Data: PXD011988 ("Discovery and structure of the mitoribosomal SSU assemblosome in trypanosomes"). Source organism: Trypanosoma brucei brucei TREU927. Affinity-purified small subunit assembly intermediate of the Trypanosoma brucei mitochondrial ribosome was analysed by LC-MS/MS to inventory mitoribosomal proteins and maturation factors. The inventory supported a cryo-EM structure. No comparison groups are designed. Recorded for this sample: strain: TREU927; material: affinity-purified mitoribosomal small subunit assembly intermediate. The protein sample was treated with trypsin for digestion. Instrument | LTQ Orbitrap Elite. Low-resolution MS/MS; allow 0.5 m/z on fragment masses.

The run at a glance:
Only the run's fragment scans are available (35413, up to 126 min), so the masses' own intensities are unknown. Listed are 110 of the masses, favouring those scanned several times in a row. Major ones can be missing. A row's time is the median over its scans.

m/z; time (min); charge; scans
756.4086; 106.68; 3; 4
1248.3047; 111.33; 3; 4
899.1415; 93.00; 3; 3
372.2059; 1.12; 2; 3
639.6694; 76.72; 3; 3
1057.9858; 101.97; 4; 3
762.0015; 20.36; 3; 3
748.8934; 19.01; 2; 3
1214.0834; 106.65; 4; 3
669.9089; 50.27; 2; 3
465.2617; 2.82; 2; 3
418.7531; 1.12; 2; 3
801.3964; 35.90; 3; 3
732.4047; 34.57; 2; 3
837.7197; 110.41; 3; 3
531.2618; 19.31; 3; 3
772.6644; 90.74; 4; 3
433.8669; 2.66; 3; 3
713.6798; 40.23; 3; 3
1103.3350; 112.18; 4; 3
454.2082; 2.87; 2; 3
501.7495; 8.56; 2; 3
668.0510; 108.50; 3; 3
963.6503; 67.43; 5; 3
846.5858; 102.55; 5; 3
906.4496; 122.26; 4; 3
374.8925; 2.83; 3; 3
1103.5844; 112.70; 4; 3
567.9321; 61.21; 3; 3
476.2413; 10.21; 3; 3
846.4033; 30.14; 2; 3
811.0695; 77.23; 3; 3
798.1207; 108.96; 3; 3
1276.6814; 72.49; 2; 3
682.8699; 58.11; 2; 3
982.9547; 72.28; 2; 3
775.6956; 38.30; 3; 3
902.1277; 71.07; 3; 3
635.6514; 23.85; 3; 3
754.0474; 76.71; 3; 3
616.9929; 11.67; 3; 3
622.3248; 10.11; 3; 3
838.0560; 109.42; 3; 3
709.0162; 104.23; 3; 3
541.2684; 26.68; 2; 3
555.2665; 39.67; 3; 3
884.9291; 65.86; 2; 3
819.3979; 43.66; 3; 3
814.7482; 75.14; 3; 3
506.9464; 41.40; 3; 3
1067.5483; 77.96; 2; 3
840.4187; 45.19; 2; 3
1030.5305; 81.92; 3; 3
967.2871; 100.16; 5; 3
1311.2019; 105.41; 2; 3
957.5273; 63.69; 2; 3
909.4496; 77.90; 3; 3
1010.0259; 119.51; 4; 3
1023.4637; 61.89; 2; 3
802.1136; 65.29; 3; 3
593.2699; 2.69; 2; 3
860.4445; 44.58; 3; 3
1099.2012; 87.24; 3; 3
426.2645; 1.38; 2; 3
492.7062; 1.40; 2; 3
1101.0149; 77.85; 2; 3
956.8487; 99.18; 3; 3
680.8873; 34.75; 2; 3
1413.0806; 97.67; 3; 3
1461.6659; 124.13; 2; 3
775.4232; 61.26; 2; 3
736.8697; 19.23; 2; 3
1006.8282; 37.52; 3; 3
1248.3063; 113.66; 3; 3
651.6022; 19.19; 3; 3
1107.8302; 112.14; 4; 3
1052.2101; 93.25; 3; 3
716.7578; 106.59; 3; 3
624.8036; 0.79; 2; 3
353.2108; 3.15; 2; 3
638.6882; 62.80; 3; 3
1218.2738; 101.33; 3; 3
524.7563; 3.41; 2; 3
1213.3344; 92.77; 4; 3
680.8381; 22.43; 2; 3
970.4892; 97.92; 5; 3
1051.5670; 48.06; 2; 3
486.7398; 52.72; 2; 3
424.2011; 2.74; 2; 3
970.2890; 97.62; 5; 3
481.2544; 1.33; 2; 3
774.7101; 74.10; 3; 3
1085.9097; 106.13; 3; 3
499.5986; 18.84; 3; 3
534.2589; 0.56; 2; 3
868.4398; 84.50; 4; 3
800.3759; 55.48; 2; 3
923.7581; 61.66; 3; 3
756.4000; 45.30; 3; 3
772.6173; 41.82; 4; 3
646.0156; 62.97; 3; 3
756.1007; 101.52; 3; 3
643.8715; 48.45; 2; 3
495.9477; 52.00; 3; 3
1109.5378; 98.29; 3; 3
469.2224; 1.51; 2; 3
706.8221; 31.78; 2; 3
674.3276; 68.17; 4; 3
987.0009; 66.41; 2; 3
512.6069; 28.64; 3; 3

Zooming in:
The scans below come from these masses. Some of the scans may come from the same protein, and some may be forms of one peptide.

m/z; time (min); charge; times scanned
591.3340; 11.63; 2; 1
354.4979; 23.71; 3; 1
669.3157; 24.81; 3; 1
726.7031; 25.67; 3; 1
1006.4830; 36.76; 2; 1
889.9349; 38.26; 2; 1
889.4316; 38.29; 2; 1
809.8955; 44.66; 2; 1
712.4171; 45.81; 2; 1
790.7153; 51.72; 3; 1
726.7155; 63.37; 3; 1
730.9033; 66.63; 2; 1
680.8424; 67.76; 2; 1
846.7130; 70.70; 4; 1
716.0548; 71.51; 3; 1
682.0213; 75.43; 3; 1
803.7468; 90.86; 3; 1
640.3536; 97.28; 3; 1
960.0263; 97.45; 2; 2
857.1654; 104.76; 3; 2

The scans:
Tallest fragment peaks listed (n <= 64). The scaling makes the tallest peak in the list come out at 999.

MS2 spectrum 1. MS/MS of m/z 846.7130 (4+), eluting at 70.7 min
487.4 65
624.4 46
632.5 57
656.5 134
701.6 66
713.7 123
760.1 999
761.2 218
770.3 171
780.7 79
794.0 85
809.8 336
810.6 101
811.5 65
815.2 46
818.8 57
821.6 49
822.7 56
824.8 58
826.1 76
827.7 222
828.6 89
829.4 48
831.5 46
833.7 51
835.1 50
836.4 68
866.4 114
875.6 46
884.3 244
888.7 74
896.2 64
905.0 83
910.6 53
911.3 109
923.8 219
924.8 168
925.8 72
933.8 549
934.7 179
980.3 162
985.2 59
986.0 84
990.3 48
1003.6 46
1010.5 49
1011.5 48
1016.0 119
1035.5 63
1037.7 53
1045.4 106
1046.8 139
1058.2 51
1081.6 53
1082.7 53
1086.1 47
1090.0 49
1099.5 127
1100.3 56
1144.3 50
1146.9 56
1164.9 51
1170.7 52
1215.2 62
Peptide candidates: {"RPC(+57.02)LSGC(+57.02)TLPVIALDLVPASGSGGPLLVSAHLR": "fairly high"}
Protein: Uncharacterized protein (Tb07.33N13.330, Q582L8)
Annotated peaks: 760.1: y16(2+) | 933.8: b17(2+) | 809.8: y17(2+) | 884.3: b16(2+) | 827.7: b15(2+) | 923.8: y19(2+) | 770.3: b14(2+) | 980.3: y20(2+) | 713.7: b13(2+) | 1016.0: y21(2+) | 866.4: y18(2+) | 1045.4: b9 | 831.5: b7

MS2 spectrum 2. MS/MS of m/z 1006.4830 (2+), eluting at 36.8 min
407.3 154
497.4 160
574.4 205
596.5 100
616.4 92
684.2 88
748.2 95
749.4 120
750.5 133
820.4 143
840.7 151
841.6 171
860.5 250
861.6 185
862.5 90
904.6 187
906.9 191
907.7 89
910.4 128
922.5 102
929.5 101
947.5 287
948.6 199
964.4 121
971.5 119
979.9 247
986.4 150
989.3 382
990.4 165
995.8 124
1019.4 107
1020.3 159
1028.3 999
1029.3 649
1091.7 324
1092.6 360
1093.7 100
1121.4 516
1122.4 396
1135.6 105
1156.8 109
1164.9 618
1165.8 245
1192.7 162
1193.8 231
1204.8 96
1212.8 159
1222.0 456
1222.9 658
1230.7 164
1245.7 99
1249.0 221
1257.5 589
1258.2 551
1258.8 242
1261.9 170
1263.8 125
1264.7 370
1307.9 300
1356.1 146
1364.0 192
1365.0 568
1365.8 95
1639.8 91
Peptide candidates: {"FLEEMVATSGSGTQAEQVK": "fairly high"}
Protein: Uncharacterized protein (Tb07.33N13.330, Q582L8)
Annotated peaks: 1091.7: y11 | 947.5: y9 | 860.5: y8 | 574.4: y5 | 948.6: y9 isotope | 1192.7: y12 | 820.4: b7 | 1263.8: y13 | 749.4: b6 | 929.5: y9-18 | 1245.7: y13-18

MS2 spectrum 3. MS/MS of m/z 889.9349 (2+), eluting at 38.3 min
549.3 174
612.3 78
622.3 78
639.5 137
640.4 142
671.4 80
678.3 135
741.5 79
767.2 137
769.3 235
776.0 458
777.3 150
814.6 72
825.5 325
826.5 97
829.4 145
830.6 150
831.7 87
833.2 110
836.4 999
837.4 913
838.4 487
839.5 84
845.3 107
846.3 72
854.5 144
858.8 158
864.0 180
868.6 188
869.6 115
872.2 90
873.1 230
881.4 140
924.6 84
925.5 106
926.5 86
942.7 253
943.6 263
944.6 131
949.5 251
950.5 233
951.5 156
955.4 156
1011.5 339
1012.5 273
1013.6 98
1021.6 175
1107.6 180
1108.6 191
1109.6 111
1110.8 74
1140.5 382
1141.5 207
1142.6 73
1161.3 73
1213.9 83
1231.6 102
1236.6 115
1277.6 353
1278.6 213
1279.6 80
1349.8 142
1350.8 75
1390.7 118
Peptide candidates: {"LC(+57.02)GVLQSALPTC(+57.02)DTSR isolated at M+1": "medium"}
Protein: Uncharacterized protein (Tb07.33N13.330, Q582L8), if the peptide is right
Annotated peaks: 836.4: y7 | 1140.5: b11 | 942.7: b9 | 949.5: y8 | 1141.5: b11 isotope | 1107.6: y10 | 1021.6: b10-18 | 829.4: b8 | 833.2: y15(2+) | 925.5: b9-17 | 924.6: b9-18 | 671.4: b6 | 741.5: b7-17

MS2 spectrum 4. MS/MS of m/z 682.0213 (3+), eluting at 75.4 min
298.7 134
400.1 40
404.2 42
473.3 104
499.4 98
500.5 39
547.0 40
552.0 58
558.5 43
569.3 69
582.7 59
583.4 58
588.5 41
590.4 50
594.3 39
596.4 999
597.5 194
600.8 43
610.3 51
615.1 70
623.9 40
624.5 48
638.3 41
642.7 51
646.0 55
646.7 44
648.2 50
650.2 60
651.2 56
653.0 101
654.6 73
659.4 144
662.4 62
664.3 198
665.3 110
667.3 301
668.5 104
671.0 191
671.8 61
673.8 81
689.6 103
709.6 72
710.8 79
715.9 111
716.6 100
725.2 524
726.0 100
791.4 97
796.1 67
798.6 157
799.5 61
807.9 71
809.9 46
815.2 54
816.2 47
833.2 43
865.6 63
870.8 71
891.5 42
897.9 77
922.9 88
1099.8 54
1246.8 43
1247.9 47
Peptide candidates: {"SIDFLLHSWFMAPPQVR": "high"}
Protein: Uncharacterized protein (Tb07.33N13.330, Q582L8)
Annotated peaks: 596.4: y5 | 725.2: b12(2+) | 667.3: y6 | 597.5: y5 isotope | 798.6: y7 | 298.7: y5(2+) | 715.9: b12-18(2+) | 473.3: y8(2+) | 668.5: y6 isotope | 689.6: b11(2+) or b6 | 726.0: y12-18(2+) | 499.4: y4 | 791.4: y13(2+) | 922.9: y15(2+) | 799.5: y7 isotope | 1099.8: b9 | 1246.8: b10 | 623.9: b10(2+) | 500.5: y4 isotope

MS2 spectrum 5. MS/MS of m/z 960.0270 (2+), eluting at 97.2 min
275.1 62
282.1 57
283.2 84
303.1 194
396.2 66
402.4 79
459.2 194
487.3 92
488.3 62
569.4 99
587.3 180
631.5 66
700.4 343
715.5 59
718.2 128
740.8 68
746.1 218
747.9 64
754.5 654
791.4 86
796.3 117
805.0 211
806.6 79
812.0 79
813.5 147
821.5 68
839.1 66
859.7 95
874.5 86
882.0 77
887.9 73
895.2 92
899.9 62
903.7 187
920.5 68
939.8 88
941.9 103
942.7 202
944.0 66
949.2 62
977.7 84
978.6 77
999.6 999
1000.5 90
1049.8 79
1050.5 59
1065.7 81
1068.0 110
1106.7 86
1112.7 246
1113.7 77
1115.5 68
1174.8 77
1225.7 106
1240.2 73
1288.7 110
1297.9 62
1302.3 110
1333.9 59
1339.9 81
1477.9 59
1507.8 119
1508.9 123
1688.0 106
Peptide candidates: {"FYTPANLLGELLQGVAGR": "high"}
Protein: Uncharacterized protein (Tb07.33N13.330, Q582L8)
Annotated peaks: 999.6: y10 | 754.5: y15(2+) | 700.4: y7 | 1112.7: y11 | 805.0: y16(2+) | 942.7: y9 | 303.1: y3 | 459.2: y5 | 587.3: y6 | 813.5: y8 | 1508.9: y15 isotope | 1507.8: y15 | 1225.7: y12 | 1688.0: b16 | 1000.5: y10 isotope | 1106.7: b10 | 283.2: a2 | 1339.9: y13 | 402.4: y4 | 1113.7: y11 isotope | 920.5: b8

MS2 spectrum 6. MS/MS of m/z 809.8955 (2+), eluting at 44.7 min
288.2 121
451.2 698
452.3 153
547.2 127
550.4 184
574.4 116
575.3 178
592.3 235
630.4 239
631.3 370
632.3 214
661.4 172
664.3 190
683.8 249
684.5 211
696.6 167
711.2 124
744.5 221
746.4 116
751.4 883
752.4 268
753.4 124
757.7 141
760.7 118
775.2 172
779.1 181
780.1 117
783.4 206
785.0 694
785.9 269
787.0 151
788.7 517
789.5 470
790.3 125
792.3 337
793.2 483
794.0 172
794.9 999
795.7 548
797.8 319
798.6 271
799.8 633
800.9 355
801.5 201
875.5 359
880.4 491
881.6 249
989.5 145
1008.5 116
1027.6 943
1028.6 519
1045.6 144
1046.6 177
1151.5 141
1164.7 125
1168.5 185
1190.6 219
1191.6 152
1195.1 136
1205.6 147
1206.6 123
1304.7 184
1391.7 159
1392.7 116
Peptide candidates: {"LNSNYFESNVYLR": "high"}
Protein: Uncharacterized protein (Tb07.33N13.330, Q582L8)
Annotated peaks: 1027.6: y8 | 751.4: y6 | 451.2: y3 | 1028.6: y8 isotope | 880.4: y7 | 752.4: y6 isotope | 881.6: y7 isotope | 592.3: b5 | 1190.6: y9 | 664.3: y5 | 1168.5: b10 | 550.4: y4 | 1304.7: y10 | 575.3: b5-17 | 696.6: y11(2+) | 1391.7: y11 | 452.3: y3 isotope | 1191.6: y9 isotope | 1151.5: b10-17 | 288.2: y2 | 1392.7: y11 isotope

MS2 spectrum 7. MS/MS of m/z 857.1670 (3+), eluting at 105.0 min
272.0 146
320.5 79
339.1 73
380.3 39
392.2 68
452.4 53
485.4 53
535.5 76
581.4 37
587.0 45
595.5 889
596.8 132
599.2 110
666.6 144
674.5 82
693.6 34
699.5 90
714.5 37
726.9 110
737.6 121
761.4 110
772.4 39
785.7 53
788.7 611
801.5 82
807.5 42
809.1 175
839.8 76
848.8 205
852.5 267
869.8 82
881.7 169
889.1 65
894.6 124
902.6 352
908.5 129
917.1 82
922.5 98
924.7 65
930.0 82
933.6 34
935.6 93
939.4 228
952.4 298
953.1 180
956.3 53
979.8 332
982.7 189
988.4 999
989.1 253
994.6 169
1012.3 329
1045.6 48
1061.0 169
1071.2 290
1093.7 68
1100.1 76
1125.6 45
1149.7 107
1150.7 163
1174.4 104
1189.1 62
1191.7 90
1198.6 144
Peptide candidates: {"VVPGVGALNVESLLQVAADAAPLLPR": "fairly high"}
Protein: Uncharacterized protein (Tb07.33N13.330, Q582L8)
Annotated peaks: 988.4: b21(2+) | 595.5: y5 | 788.7: b16(2+) | 852.5: y8 | 939.4: y18(2+) | 994.6: y10 | 272.0: y2 | 666.6: y6 | 1198.6: b25(2+) | 737.6: y7 | 1149.7: b24(2+) | 917.1: b19(2+) | 1093.7: y11 | 452.4: b5 | 807.5: b9 | 693.6: b8

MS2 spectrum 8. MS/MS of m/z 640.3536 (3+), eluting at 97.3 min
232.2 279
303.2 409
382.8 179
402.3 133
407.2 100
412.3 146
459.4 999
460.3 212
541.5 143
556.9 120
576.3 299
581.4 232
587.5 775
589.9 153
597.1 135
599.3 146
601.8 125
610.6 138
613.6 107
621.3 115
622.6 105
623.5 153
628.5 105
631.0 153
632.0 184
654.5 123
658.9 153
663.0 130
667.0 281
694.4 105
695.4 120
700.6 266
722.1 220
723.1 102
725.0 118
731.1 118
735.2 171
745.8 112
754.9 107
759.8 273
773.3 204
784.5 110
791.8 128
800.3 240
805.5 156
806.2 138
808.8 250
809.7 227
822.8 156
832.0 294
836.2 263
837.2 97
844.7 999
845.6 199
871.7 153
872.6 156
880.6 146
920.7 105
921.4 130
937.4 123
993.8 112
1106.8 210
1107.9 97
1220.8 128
Same neutral mass as scan 5, in a different charge state and at about the same time. Shared peaks include that scan's b8, b10, y3, y4, y5, y6, y7 and y15(2+).
Peptide candidates: {"FYTPANLLGELLQGVAGR": "high"}
Protein: Uncharacterized protein (Tb07.33N13.330, Q582L8)
Annotated peaks: 459.4: y5 | 844.7: b16(2+) | 587.5: y6 | 303.2: y3 | 667.0: b12(2+) | 232.2: y2 | 759.8: b14(2+) | 700.6: y7 | 800.3: b15-18(2+) | 722.1: b13-18(2+) | 460.3: y5 isotope | 1106.8: b10 | 412.3: b3 | 610.6: b11(2+) | 402.3: y4 | 556.9: y11(2+) | 731.1: b13(2+) | 613.6: y12(2+) | 754.9: y15(2+) | 694.4: b6 | 920.7: b8 | 1107.9: b10 isotope

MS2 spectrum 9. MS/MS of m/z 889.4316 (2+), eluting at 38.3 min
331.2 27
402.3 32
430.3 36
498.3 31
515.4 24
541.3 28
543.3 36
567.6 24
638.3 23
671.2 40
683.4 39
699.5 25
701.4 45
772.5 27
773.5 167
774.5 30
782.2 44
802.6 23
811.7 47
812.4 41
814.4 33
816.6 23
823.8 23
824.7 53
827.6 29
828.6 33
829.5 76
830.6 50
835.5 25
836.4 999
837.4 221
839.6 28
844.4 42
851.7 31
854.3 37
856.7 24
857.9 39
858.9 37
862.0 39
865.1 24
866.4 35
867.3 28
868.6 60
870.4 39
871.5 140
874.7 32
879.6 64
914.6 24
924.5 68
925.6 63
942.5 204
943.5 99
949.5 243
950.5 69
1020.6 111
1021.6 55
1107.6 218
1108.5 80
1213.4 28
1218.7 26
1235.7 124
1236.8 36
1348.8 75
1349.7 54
Peptide candidates: {"LC(+57.02)GVLQSALPTC(+57.02)DTSR": "high"}
Protein: Uncharacterized protein (Tb07.33N13.330, Q582L8)
Annotated peaks: 836.4: y7 | 949.5: y8 | 837.4: y7 isotope | 1107.6: y10 | 942.5: b9 | 1235.7: y11 | 1020.6: y9 | 943.5: b9 isotope | 1108.5: y10 isotope | 829.5: b8 | 1348.8: y12 | 950.5: y8 isotope | 924.5: b9-18 | 1349.7: y12 isotope | 830.6: b8 isotope | 812.4: b8-17 | 430.3: b4 | 1236.8: y11 isotope | 543.3: b5 | 402.3: a4 | 331.2: b3 | 914.6: a9 | 515.4: a5 | 638.3: y5

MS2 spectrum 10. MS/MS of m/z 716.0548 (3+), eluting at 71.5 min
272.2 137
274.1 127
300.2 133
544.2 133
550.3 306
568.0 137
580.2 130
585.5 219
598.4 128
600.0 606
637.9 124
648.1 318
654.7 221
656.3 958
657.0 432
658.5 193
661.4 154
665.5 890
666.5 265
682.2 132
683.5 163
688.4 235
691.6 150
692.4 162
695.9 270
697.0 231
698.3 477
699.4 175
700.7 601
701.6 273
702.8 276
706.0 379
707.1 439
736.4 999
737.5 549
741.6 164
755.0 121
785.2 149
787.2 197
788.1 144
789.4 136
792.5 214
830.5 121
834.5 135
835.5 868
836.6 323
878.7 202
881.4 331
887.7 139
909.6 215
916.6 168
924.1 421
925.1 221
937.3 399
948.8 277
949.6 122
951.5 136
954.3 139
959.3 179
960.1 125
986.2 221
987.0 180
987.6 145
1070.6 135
Peptide candidates: {"WLLGKDEEVQLVADYIVR": "high"}
Protein: Uncharacterized protein (Tb07.33N13.330, Q582L8)
Annotated peaks: 736.4: y6 | 656.3: b11(2+) | 665.5: y5 | 835.5: y7 | 600.0: b10(2+) | 737.5: y6 isotope | 924.1: y16(2+) | 937.3: b16(2+) | 706.0: b12(2+) | 836.6: y7 isotope | 550.3: y4 | 948.8: y8 | 666.5: y5 isotope | 741.6: b13(2+) | 272.2: a2 | 1070.6: b9 | 300.2: b2 | 598.4: b5 | 274.1: y2 | 949.6: y8 isotope

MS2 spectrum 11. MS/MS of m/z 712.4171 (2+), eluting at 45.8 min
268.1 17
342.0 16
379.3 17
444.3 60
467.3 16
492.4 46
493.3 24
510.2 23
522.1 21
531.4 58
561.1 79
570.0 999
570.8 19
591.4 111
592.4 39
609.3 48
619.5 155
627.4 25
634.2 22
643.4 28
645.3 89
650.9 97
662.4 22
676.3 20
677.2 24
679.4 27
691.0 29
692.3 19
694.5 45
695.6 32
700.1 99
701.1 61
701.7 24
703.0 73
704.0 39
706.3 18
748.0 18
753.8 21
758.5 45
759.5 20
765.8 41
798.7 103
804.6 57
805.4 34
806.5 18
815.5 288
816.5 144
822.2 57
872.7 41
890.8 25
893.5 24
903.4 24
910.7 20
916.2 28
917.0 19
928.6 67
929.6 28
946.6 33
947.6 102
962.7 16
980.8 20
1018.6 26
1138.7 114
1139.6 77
Peptide candidates: {"VSVPLIGLNSPTAR": "high"}
Protein: Uncharacterized protein (Tb07.33N13.330, Q582L8)
Annotated peaks: 570.0: y11(2+) | 815.5: y8 | 619.5: y12(2+) | 816.5: y8 isotope | 1138.7: y11 | 591.4: b6-18 | 645.3: y6 | 1139.6: y11 isotope | 928.6: y9 | 444.3: y4 | 531.4: y5 | 609.3: b6 | 758.5: y7 | 929.6: y9 isotope | 893.5: b9 | 759.5: y7 isotope | 268.1: b3-18

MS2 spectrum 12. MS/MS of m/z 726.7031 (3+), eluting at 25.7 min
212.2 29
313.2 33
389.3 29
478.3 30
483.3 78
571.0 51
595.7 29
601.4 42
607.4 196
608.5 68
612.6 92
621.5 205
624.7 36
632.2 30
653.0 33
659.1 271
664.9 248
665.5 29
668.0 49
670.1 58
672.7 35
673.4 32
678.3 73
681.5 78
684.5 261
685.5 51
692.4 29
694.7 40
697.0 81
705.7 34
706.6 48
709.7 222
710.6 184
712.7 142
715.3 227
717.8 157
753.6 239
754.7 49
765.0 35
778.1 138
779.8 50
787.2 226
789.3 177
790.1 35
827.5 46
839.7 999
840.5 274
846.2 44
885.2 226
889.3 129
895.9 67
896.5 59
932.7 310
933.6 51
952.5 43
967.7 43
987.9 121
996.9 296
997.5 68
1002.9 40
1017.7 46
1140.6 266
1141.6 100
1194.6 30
Peptide candidates: {"SVQSVTASGDGDRTSELVITR": "high"}
Protein: Uncharacterized protein (Tb07.33N13.330, Q582L8)
Annotated peaks: 839.7: y16(2+) | 932.7: y18(2+) | 996.9: y19(2+) | 664.9: y19(3+) | 753.6: y14(2+) | 709.7: y13(2+) | 789.3: y15(2+) or b16(2+) | 889.3: y17(2+) | 987.9: y19-17(2+) or y19-18(2+) | 483.3: b5-18 | 601.4: y5 | 389.3: y3

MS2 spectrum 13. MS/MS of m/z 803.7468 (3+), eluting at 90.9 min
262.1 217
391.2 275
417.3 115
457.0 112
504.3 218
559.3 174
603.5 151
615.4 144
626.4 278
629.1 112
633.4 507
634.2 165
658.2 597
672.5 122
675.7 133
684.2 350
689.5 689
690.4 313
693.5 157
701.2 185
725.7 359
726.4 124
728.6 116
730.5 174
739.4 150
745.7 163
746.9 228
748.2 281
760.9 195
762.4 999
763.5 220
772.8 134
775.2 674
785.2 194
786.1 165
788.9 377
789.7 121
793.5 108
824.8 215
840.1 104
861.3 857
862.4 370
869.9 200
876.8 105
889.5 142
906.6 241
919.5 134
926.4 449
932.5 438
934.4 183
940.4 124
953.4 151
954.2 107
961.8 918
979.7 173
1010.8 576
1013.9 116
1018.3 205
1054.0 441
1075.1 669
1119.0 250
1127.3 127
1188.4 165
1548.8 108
Peptide candidates: {"VGFALALEELDRYAVEELESR": "high"}
Protein: Uncharacterized protein (Tb07.33N13.330, Q582L8)
Annotated peaks: 762.4: y6 | 961.8: y16(2+) | 861.3: y7 | 775.2: b14(2+) | 658.2: b12(2+) | 633.4: y5 | 926.4: y15(2+) | 1054.0: y18(2+) | 932.5: y8 | 862.4: y7 isotope | 684.2: y11(2+) | 626.4: y10(2+) | 391.2: y3 | 763.5: y6 isotope | 504.3: y4 | 262.1: y2 | 824.8: b15(2+) | 1018.3: y17(2+) | 869.9: y14(2+) | 559.3: b6 | 730.5: b13-18(2+) | 634.2: y5 isotope | 953.4: b17(2+) | 739.4: b13(2+) | 615.4: y5-18 | 1127.3: y19(2+) | 672.5: b7 | 1548.8: b14

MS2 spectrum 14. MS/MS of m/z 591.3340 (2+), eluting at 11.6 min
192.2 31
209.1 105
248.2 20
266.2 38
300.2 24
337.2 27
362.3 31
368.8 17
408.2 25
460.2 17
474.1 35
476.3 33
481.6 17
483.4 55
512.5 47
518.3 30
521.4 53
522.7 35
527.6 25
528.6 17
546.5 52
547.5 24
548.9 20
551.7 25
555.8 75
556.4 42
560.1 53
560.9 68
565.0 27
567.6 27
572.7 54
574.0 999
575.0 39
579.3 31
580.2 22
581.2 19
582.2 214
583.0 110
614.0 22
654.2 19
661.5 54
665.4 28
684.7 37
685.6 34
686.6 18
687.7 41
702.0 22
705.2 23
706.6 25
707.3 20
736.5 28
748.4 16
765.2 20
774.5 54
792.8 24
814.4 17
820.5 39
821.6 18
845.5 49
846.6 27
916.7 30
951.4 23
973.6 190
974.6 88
Peptide candidates: {"AHGAALSLVNTK": "high"}
Protein: Uncharacterized protein (Tb07.33N13.330, Q582L8)
Annotated peaks: 582.2: p-18(2+) | 973.6: y10 | 209.1: b2 | 974.6: y10 isotope | 661.5: y6 | 774.5: y7 | 521.4: b6 | 845.5: y8 | 556.4: y5-18 | 820.5: b9 | 266.2: b3 | 362.3: y3 | 337.2: b4 | 846.6: y8 isotope | 408.2: b5 | 821.6: b9 isotope

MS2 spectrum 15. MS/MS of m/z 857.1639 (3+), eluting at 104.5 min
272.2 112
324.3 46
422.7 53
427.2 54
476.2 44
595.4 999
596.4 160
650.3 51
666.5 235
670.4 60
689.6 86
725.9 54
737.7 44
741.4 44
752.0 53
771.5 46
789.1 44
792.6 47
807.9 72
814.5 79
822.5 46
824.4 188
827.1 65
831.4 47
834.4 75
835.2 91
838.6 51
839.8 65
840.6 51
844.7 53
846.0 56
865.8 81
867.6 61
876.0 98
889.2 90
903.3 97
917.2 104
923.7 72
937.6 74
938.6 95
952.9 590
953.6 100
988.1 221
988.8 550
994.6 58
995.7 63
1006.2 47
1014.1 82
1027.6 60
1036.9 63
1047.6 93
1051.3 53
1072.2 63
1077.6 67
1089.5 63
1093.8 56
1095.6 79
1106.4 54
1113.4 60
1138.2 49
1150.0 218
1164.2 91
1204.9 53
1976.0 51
Same precursor as scan 7. Shared peaks include that scan's b19(2+), b21(2+), b24(2+), y2, y5, y6, y7 and y10.
Peptide candidates: {"VVPGVGALNVESLLQVAADAAPLLPR": "fairly high"}
Protein: Uncharacterized protein (Tb07.33N13.330, Q582L8)
Annotated peaks: 595.4: y5 | 952.9: b20(2+) | 666.5: y6 | 988.1: b21(2+) | 1150.0: b24(2+) | 824.4: b17(2+) | 596.4: y5 isotope | 272.2: y2 | 917.2: b19(2+) | 834.4: y8-18 | 923.7: y9 | 995.7: y19(2+) | 1036.9: b22(2+) | 1027.6: b22-18(2+) | 994.6: y10 | 737.7: y7

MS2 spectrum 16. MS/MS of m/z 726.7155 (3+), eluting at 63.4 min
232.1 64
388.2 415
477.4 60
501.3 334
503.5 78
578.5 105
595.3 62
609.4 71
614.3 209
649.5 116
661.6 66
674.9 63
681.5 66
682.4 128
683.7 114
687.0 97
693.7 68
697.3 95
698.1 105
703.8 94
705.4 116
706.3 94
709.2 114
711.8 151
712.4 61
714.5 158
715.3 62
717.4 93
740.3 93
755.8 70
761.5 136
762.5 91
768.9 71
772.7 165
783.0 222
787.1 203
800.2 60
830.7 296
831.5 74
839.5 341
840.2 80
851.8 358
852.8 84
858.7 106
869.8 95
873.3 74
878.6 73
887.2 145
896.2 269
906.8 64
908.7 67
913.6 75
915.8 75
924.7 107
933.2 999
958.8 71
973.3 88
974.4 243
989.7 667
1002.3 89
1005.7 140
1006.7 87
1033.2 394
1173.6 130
Peptide candidates: {"ISIYENSAHASPFFLLGVGR": "high"}
Protein: Uncharacterized protein (Tb07.33N13.330, Q582L8)
Annotated peaks: 933.2: y17(2+) | 989.7: y18(2+) | 388.2: y4 | 1033.2: y19(2+) | 851.8: y16(2+) | 839.5: b15(2+) | 501.3: y5 | 830.7: b15-18(2+) | 896.2: b16(2+) | 974.4: b18(2+) | 783.0: b14(2+) | 614.3: y6 | 787.1: y15(2+) | 887.2: b16-18(2+) | 1005.7: y9 | 761.5: y7 | 1173.6: b11 | 924.7: b17(2+) | 578.5: b11-18(2+) | 1006.7: y9 isotope | 503.5: y9(2+) | 878.6: b8 | 908.7: y8 | 232.1: y2 | 477.4: b4

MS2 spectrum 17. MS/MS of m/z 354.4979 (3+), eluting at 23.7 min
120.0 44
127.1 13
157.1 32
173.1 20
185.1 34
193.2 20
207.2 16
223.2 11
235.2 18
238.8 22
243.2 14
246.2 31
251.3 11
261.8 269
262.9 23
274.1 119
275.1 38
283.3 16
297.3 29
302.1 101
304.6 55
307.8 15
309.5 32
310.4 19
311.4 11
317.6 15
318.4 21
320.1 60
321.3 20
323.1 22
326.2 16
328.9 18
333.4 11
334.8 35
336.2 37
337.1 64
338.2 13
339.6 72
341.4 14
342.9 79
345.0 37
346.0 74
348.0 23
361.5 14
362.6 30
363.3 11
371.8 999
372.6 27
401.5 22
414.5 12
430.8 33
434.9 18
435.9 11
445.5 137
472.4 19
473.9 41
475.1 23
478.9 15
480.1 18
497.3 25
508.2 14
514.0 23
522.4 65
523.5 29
Peptide candidates: {"DGFPHFDAR": "high"}
Protein: Uncharacterized protein (Tb07.33N13.330, Q582L8)
Annotated peaks: 371.8: y6(2+) | 445.5: y7(2+) | 302.1: b3-18 | 320.1: b3 | 120.0: immonium F | 173.1: b2

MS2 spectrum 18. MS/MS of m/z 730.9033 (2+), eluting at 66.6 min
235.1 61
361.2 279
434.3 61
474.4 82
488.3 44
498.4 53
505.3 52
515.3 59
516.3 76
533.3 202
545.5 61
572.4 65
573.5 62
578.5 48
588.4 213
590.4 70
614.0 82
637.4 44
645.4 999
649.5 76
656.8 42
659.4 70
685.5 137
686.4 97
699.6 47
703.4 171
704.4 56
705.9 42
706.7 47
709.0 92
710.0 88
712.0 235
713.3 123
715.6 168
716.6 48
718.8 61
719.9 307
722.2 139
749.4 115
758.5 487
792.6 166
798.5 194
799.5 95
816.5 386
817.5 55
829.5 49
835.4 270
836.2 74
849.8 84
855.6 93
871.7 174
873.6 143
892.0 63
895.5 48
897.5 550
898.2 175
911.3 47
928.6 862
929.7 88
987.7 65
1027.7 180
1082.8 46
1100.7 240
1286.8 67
Peptide candidates: {"SFAQVGLLGNIWR": "high"}
Protein: Uncharacterized protein (Tb07.33N13.330, Q582L8)
Annotated peaks: 645.4: y5 | 928.6: y8 | 758.5: y6 | 816.5: b8 | 361.2: y2 | 1100.7: b11 | 588.4: y4 | 533.3: b5 | 798.5: b8-18 | 1027.7: y9 | 871.7: y7 | 703.4: b7 | 873.6: b9 | 722.2: p-18(2+) | 685.5: b7-18 | 855.6: b9-18 | 929.7: y8 isotope | 474.4: y3 | 614.0: y11(2+) | 516.3: b5-17 | 590.4: b6 | 1286.8: b12 | 572.4: b6-18 | 987.7: b10 | 235.1: b2 | 434.3: b4 | 515.3: b5-18 | 704.4: b7 isotope | 817.5: b8 isotope | 505.3: a5 | 578.5: y10(2+) | 1082.8: b11-18

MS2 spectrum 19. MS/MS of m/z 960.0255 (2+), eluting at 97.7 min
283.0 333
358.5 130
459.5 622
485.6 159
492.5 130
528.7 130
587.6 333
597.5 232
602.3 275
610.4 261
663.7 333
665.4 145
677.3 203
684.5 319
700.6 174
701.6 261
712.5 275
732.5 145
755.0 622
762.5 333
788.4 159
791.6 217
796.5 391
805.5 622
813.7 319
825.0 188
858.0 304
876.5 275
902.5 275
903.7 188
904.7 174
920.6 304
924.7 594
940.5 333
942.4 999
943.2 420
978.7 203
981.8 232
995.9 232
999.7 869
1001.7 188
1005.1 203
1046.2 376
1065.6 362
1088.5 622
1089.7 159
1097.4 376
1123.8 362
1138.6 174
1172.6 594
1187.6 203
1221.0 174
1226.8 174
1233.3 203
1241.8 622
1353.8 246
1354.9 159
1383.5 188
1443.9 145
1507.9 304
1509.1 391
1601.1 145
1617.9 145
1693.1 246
The same neutral mass as scan 8, in a different charge state and at about the same time. Recurring here: that scan's b8, y5, y6 and y7.
Peptide candidates: {"FYTPANLLGELLQGVAGR": "fairly high"}
Protein: Uncharacterized protein (Tb07.33N13.330, Q582L8)
Annotated peaks: 942.4: y9 | 999.7: y10 | 459.5: y5 | 283.0: a2 | 587.6: y6 | 813.7: y8 | 920.6: b8 | 1507.9: y15 | 902.5: b8-18 | 677.3: b6-17 | 700.6: y7 | 1443.9: b13-17

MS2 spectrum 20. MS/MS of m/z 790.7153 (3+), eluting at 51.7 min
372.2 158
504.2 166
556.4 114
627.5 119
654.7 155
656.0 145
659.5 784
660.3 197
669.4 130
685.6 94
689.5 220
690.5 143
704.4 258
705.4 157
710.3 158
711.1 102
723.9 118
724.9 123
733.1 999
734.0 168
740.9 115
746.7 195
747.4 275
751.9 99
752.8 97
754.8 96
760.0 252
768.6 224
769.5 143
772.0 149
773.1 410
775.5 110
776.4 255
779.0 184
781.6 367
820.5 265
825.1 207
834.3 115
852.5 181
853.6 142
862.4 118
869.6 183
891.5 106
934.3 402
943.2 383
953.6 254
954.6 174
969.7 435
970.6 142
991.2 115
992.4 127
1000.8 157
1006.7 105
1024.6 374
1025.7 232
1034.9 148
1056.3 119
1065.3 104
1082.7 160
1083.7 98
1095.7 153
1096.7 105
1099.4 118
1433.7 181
Peptide candidates: {"VNALC(+57.02)SLHIASAAAESAAEAEER": "medium"}
Protein: Uncharacterized protein (Tb07.33N13.330, Q582L8), if the peptide is right
Annotated peaks: 969.7: b20(2+) | 934.3: b19(2+) | 704.4: y6 | 825.1: b17-18(2+) | 869.6: b18(2+) | 504.2: y4 | 654.7: b13(2+) | 862.4: y8 | 991.2: y9 | 834.3: b17(2+) | 775.5: y7 | 754.8: b15(2+)

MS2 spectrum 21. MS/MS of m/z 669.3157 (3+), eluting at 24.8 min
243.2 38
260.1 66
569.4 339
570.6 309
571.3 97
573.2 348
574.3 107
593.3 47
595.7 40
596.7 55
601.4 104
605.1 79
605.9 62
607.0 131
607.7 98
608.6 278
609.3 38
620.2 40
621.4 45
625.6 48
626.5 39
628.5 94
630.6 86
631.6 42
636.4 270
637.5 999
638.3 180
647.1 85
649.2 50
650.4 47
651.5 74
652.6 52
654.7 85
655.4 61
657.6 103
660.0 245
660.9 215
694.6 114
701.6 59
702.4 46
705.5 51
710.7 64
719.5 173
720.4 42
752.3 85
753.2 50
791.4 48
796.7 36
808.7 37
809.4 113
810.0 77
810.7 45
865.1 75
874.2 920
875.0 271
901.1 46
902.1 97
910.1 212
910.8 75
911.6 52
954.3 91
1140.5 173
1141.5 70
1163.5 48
Peptide candidates: {"VC(+57.02)EDDGDYRNNVPVVVR": "fairly high"}
Protein: Uncharacterized protein (Tb07.33N13.330, Q582L8)
Annotated peaks: 874.2: y15(2+) | 569.4: y5 | 608.6: y10(2+) | 636.4: y16(3+) | 719.5: b12(2+) | 694.6: y12(2+) | 809.4: y14(2+) | 954.3: b8 | 752.3: y13(2+) | 651.5: y6-17 | 260.1: b2 | 791.4: b7

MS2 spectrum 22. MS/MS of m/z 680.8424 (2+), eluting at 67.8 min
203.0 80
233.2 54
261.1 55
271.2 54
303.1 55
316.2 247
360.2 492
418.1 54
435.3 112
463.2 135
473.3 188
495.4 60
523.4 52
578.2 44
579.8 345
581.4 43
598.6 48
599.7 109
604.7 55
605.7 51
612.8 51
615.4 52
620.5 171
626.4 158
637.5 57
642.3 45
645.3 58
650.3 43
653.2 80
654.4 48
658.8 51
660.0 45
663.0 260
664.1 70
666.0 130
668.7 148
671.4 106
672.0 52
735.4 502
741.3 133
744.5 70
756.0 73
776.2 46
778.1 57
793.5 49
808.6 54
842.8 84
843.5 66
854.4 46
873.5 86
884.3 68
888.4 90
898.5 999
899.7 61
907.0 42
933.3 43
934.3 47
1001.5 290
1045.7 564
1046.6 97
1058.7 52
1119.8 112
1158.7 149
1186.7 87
Peptide candidates: {"AMLFYDFLGQR": "high"}
Protein: Uncharacterized protein (Tb07.33N13.330, Q582L8)
Annotated peaks: 898.5: y7 | 1045.7: y8 | 735.4: y6 | 360.2: y3 | 579.8: y9(2+) | 1001.5: b8 | 316.2: b3 | 473.3: y4 | 620.5: y5 | 626.4: b5 | 1158.7: y9 | 463.2: b4 | 741.3: b6 | 435.3: a4 | 1046.6: y8 isotope | 888.4: b7 | 1186.7: b10 | 203.0: b2 | 645.3: y10(2+) | 303.1: y2 | 672.0: p-18(2+) | 1058.7: b9 | 523.4: y8(2+)

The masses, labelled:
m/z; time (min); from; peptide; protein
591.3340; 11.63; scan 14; AHGAALSLVNTK; Tb07.33N13.330
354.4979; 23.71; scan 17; DGFPHFDAR; Tb07.33N13.330
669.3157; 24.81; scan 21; VC(+57.02)EDDGDYRNNVPVVVR; Tb07.33N13.330
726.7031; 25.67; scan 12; SVQSVTASGDGDRTSELVITR; Tb07.33N13.330
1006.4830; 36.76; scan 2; FLEEMVATSGSGTQAEQVK; Tb07.33N13.330
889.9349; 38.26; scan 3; LC(+57.02)GVLQSALPTC(+57.02)DTSR isolated at M+1 (uncertain); Tb07.33N13.330, if the peptide is right
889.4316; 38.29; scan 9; LC(+57.02)GVLQSALPTC(+57.02)DTSR; Tb07.33N13.330
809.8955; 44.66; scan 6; LNSNYFESNVYLR; Tb07.33N13.330
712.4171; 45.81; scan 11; VSVPLIGLNSPTAR; Tb07.33N13.330
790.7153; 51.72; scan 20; VNALC(+57.02)SLHIASAAAESAAEAEER (uncertain); Tb07.33N13.330, if the peptide is right
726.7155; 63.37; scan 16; ISIYENSAHASPFFLLGVGR; Tb07.33N13.330
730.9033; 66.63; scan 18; SFAQVGLLGNIWR; Tb07.33N13.330
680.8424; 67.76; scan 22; AMLFYDFLGQR; Tb07.33N13.330
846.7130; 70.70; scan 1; RPC(+57.02)LSGC(+57.02)TLPVIALDLVPASGSGGPLLVSAHLR; Tb07.33N13.330
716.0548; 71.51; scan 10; WLLGKDEEVQLVADYIVR; Tb07.33N13.330
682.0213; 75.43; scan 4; SIDFLLHSWFMAPPQVR; Tb07.33N13.330
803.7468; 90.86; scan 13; VGFALALEELDRYAVEELESR; Tb07.33N13.330
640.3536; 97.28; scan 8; FYTPANLLGELLQGVAGR; Tb07.33N13.330
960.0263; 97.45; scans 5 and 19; FYTPANLLGELLQGVAGR; Tb07.33N13.330
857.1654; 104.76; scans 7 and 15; VVPGVGALNVESLLQVAADAAPLLPR; Tb07.33N13.330

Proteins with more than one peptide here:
- Scans 1, 2, 4, 5, 6, 7, 8, 9, 10, 11, 12, 13, 14, 15, 16, 17, 18, 19, 21 and 22: 17 peptides of Uncharacterized protein (Tb07.33N13.330, Q582L8). These scans cover residues 45-57, 81-92, 193-213, 338-353, 415-447, 464-482, 491-503, 757-770, 772-788, 799-827, 965-1017, 1040-1059, 1132-1152 and 1227-1243 of its 1456 residues. Scans 3 and 20 may belong here too.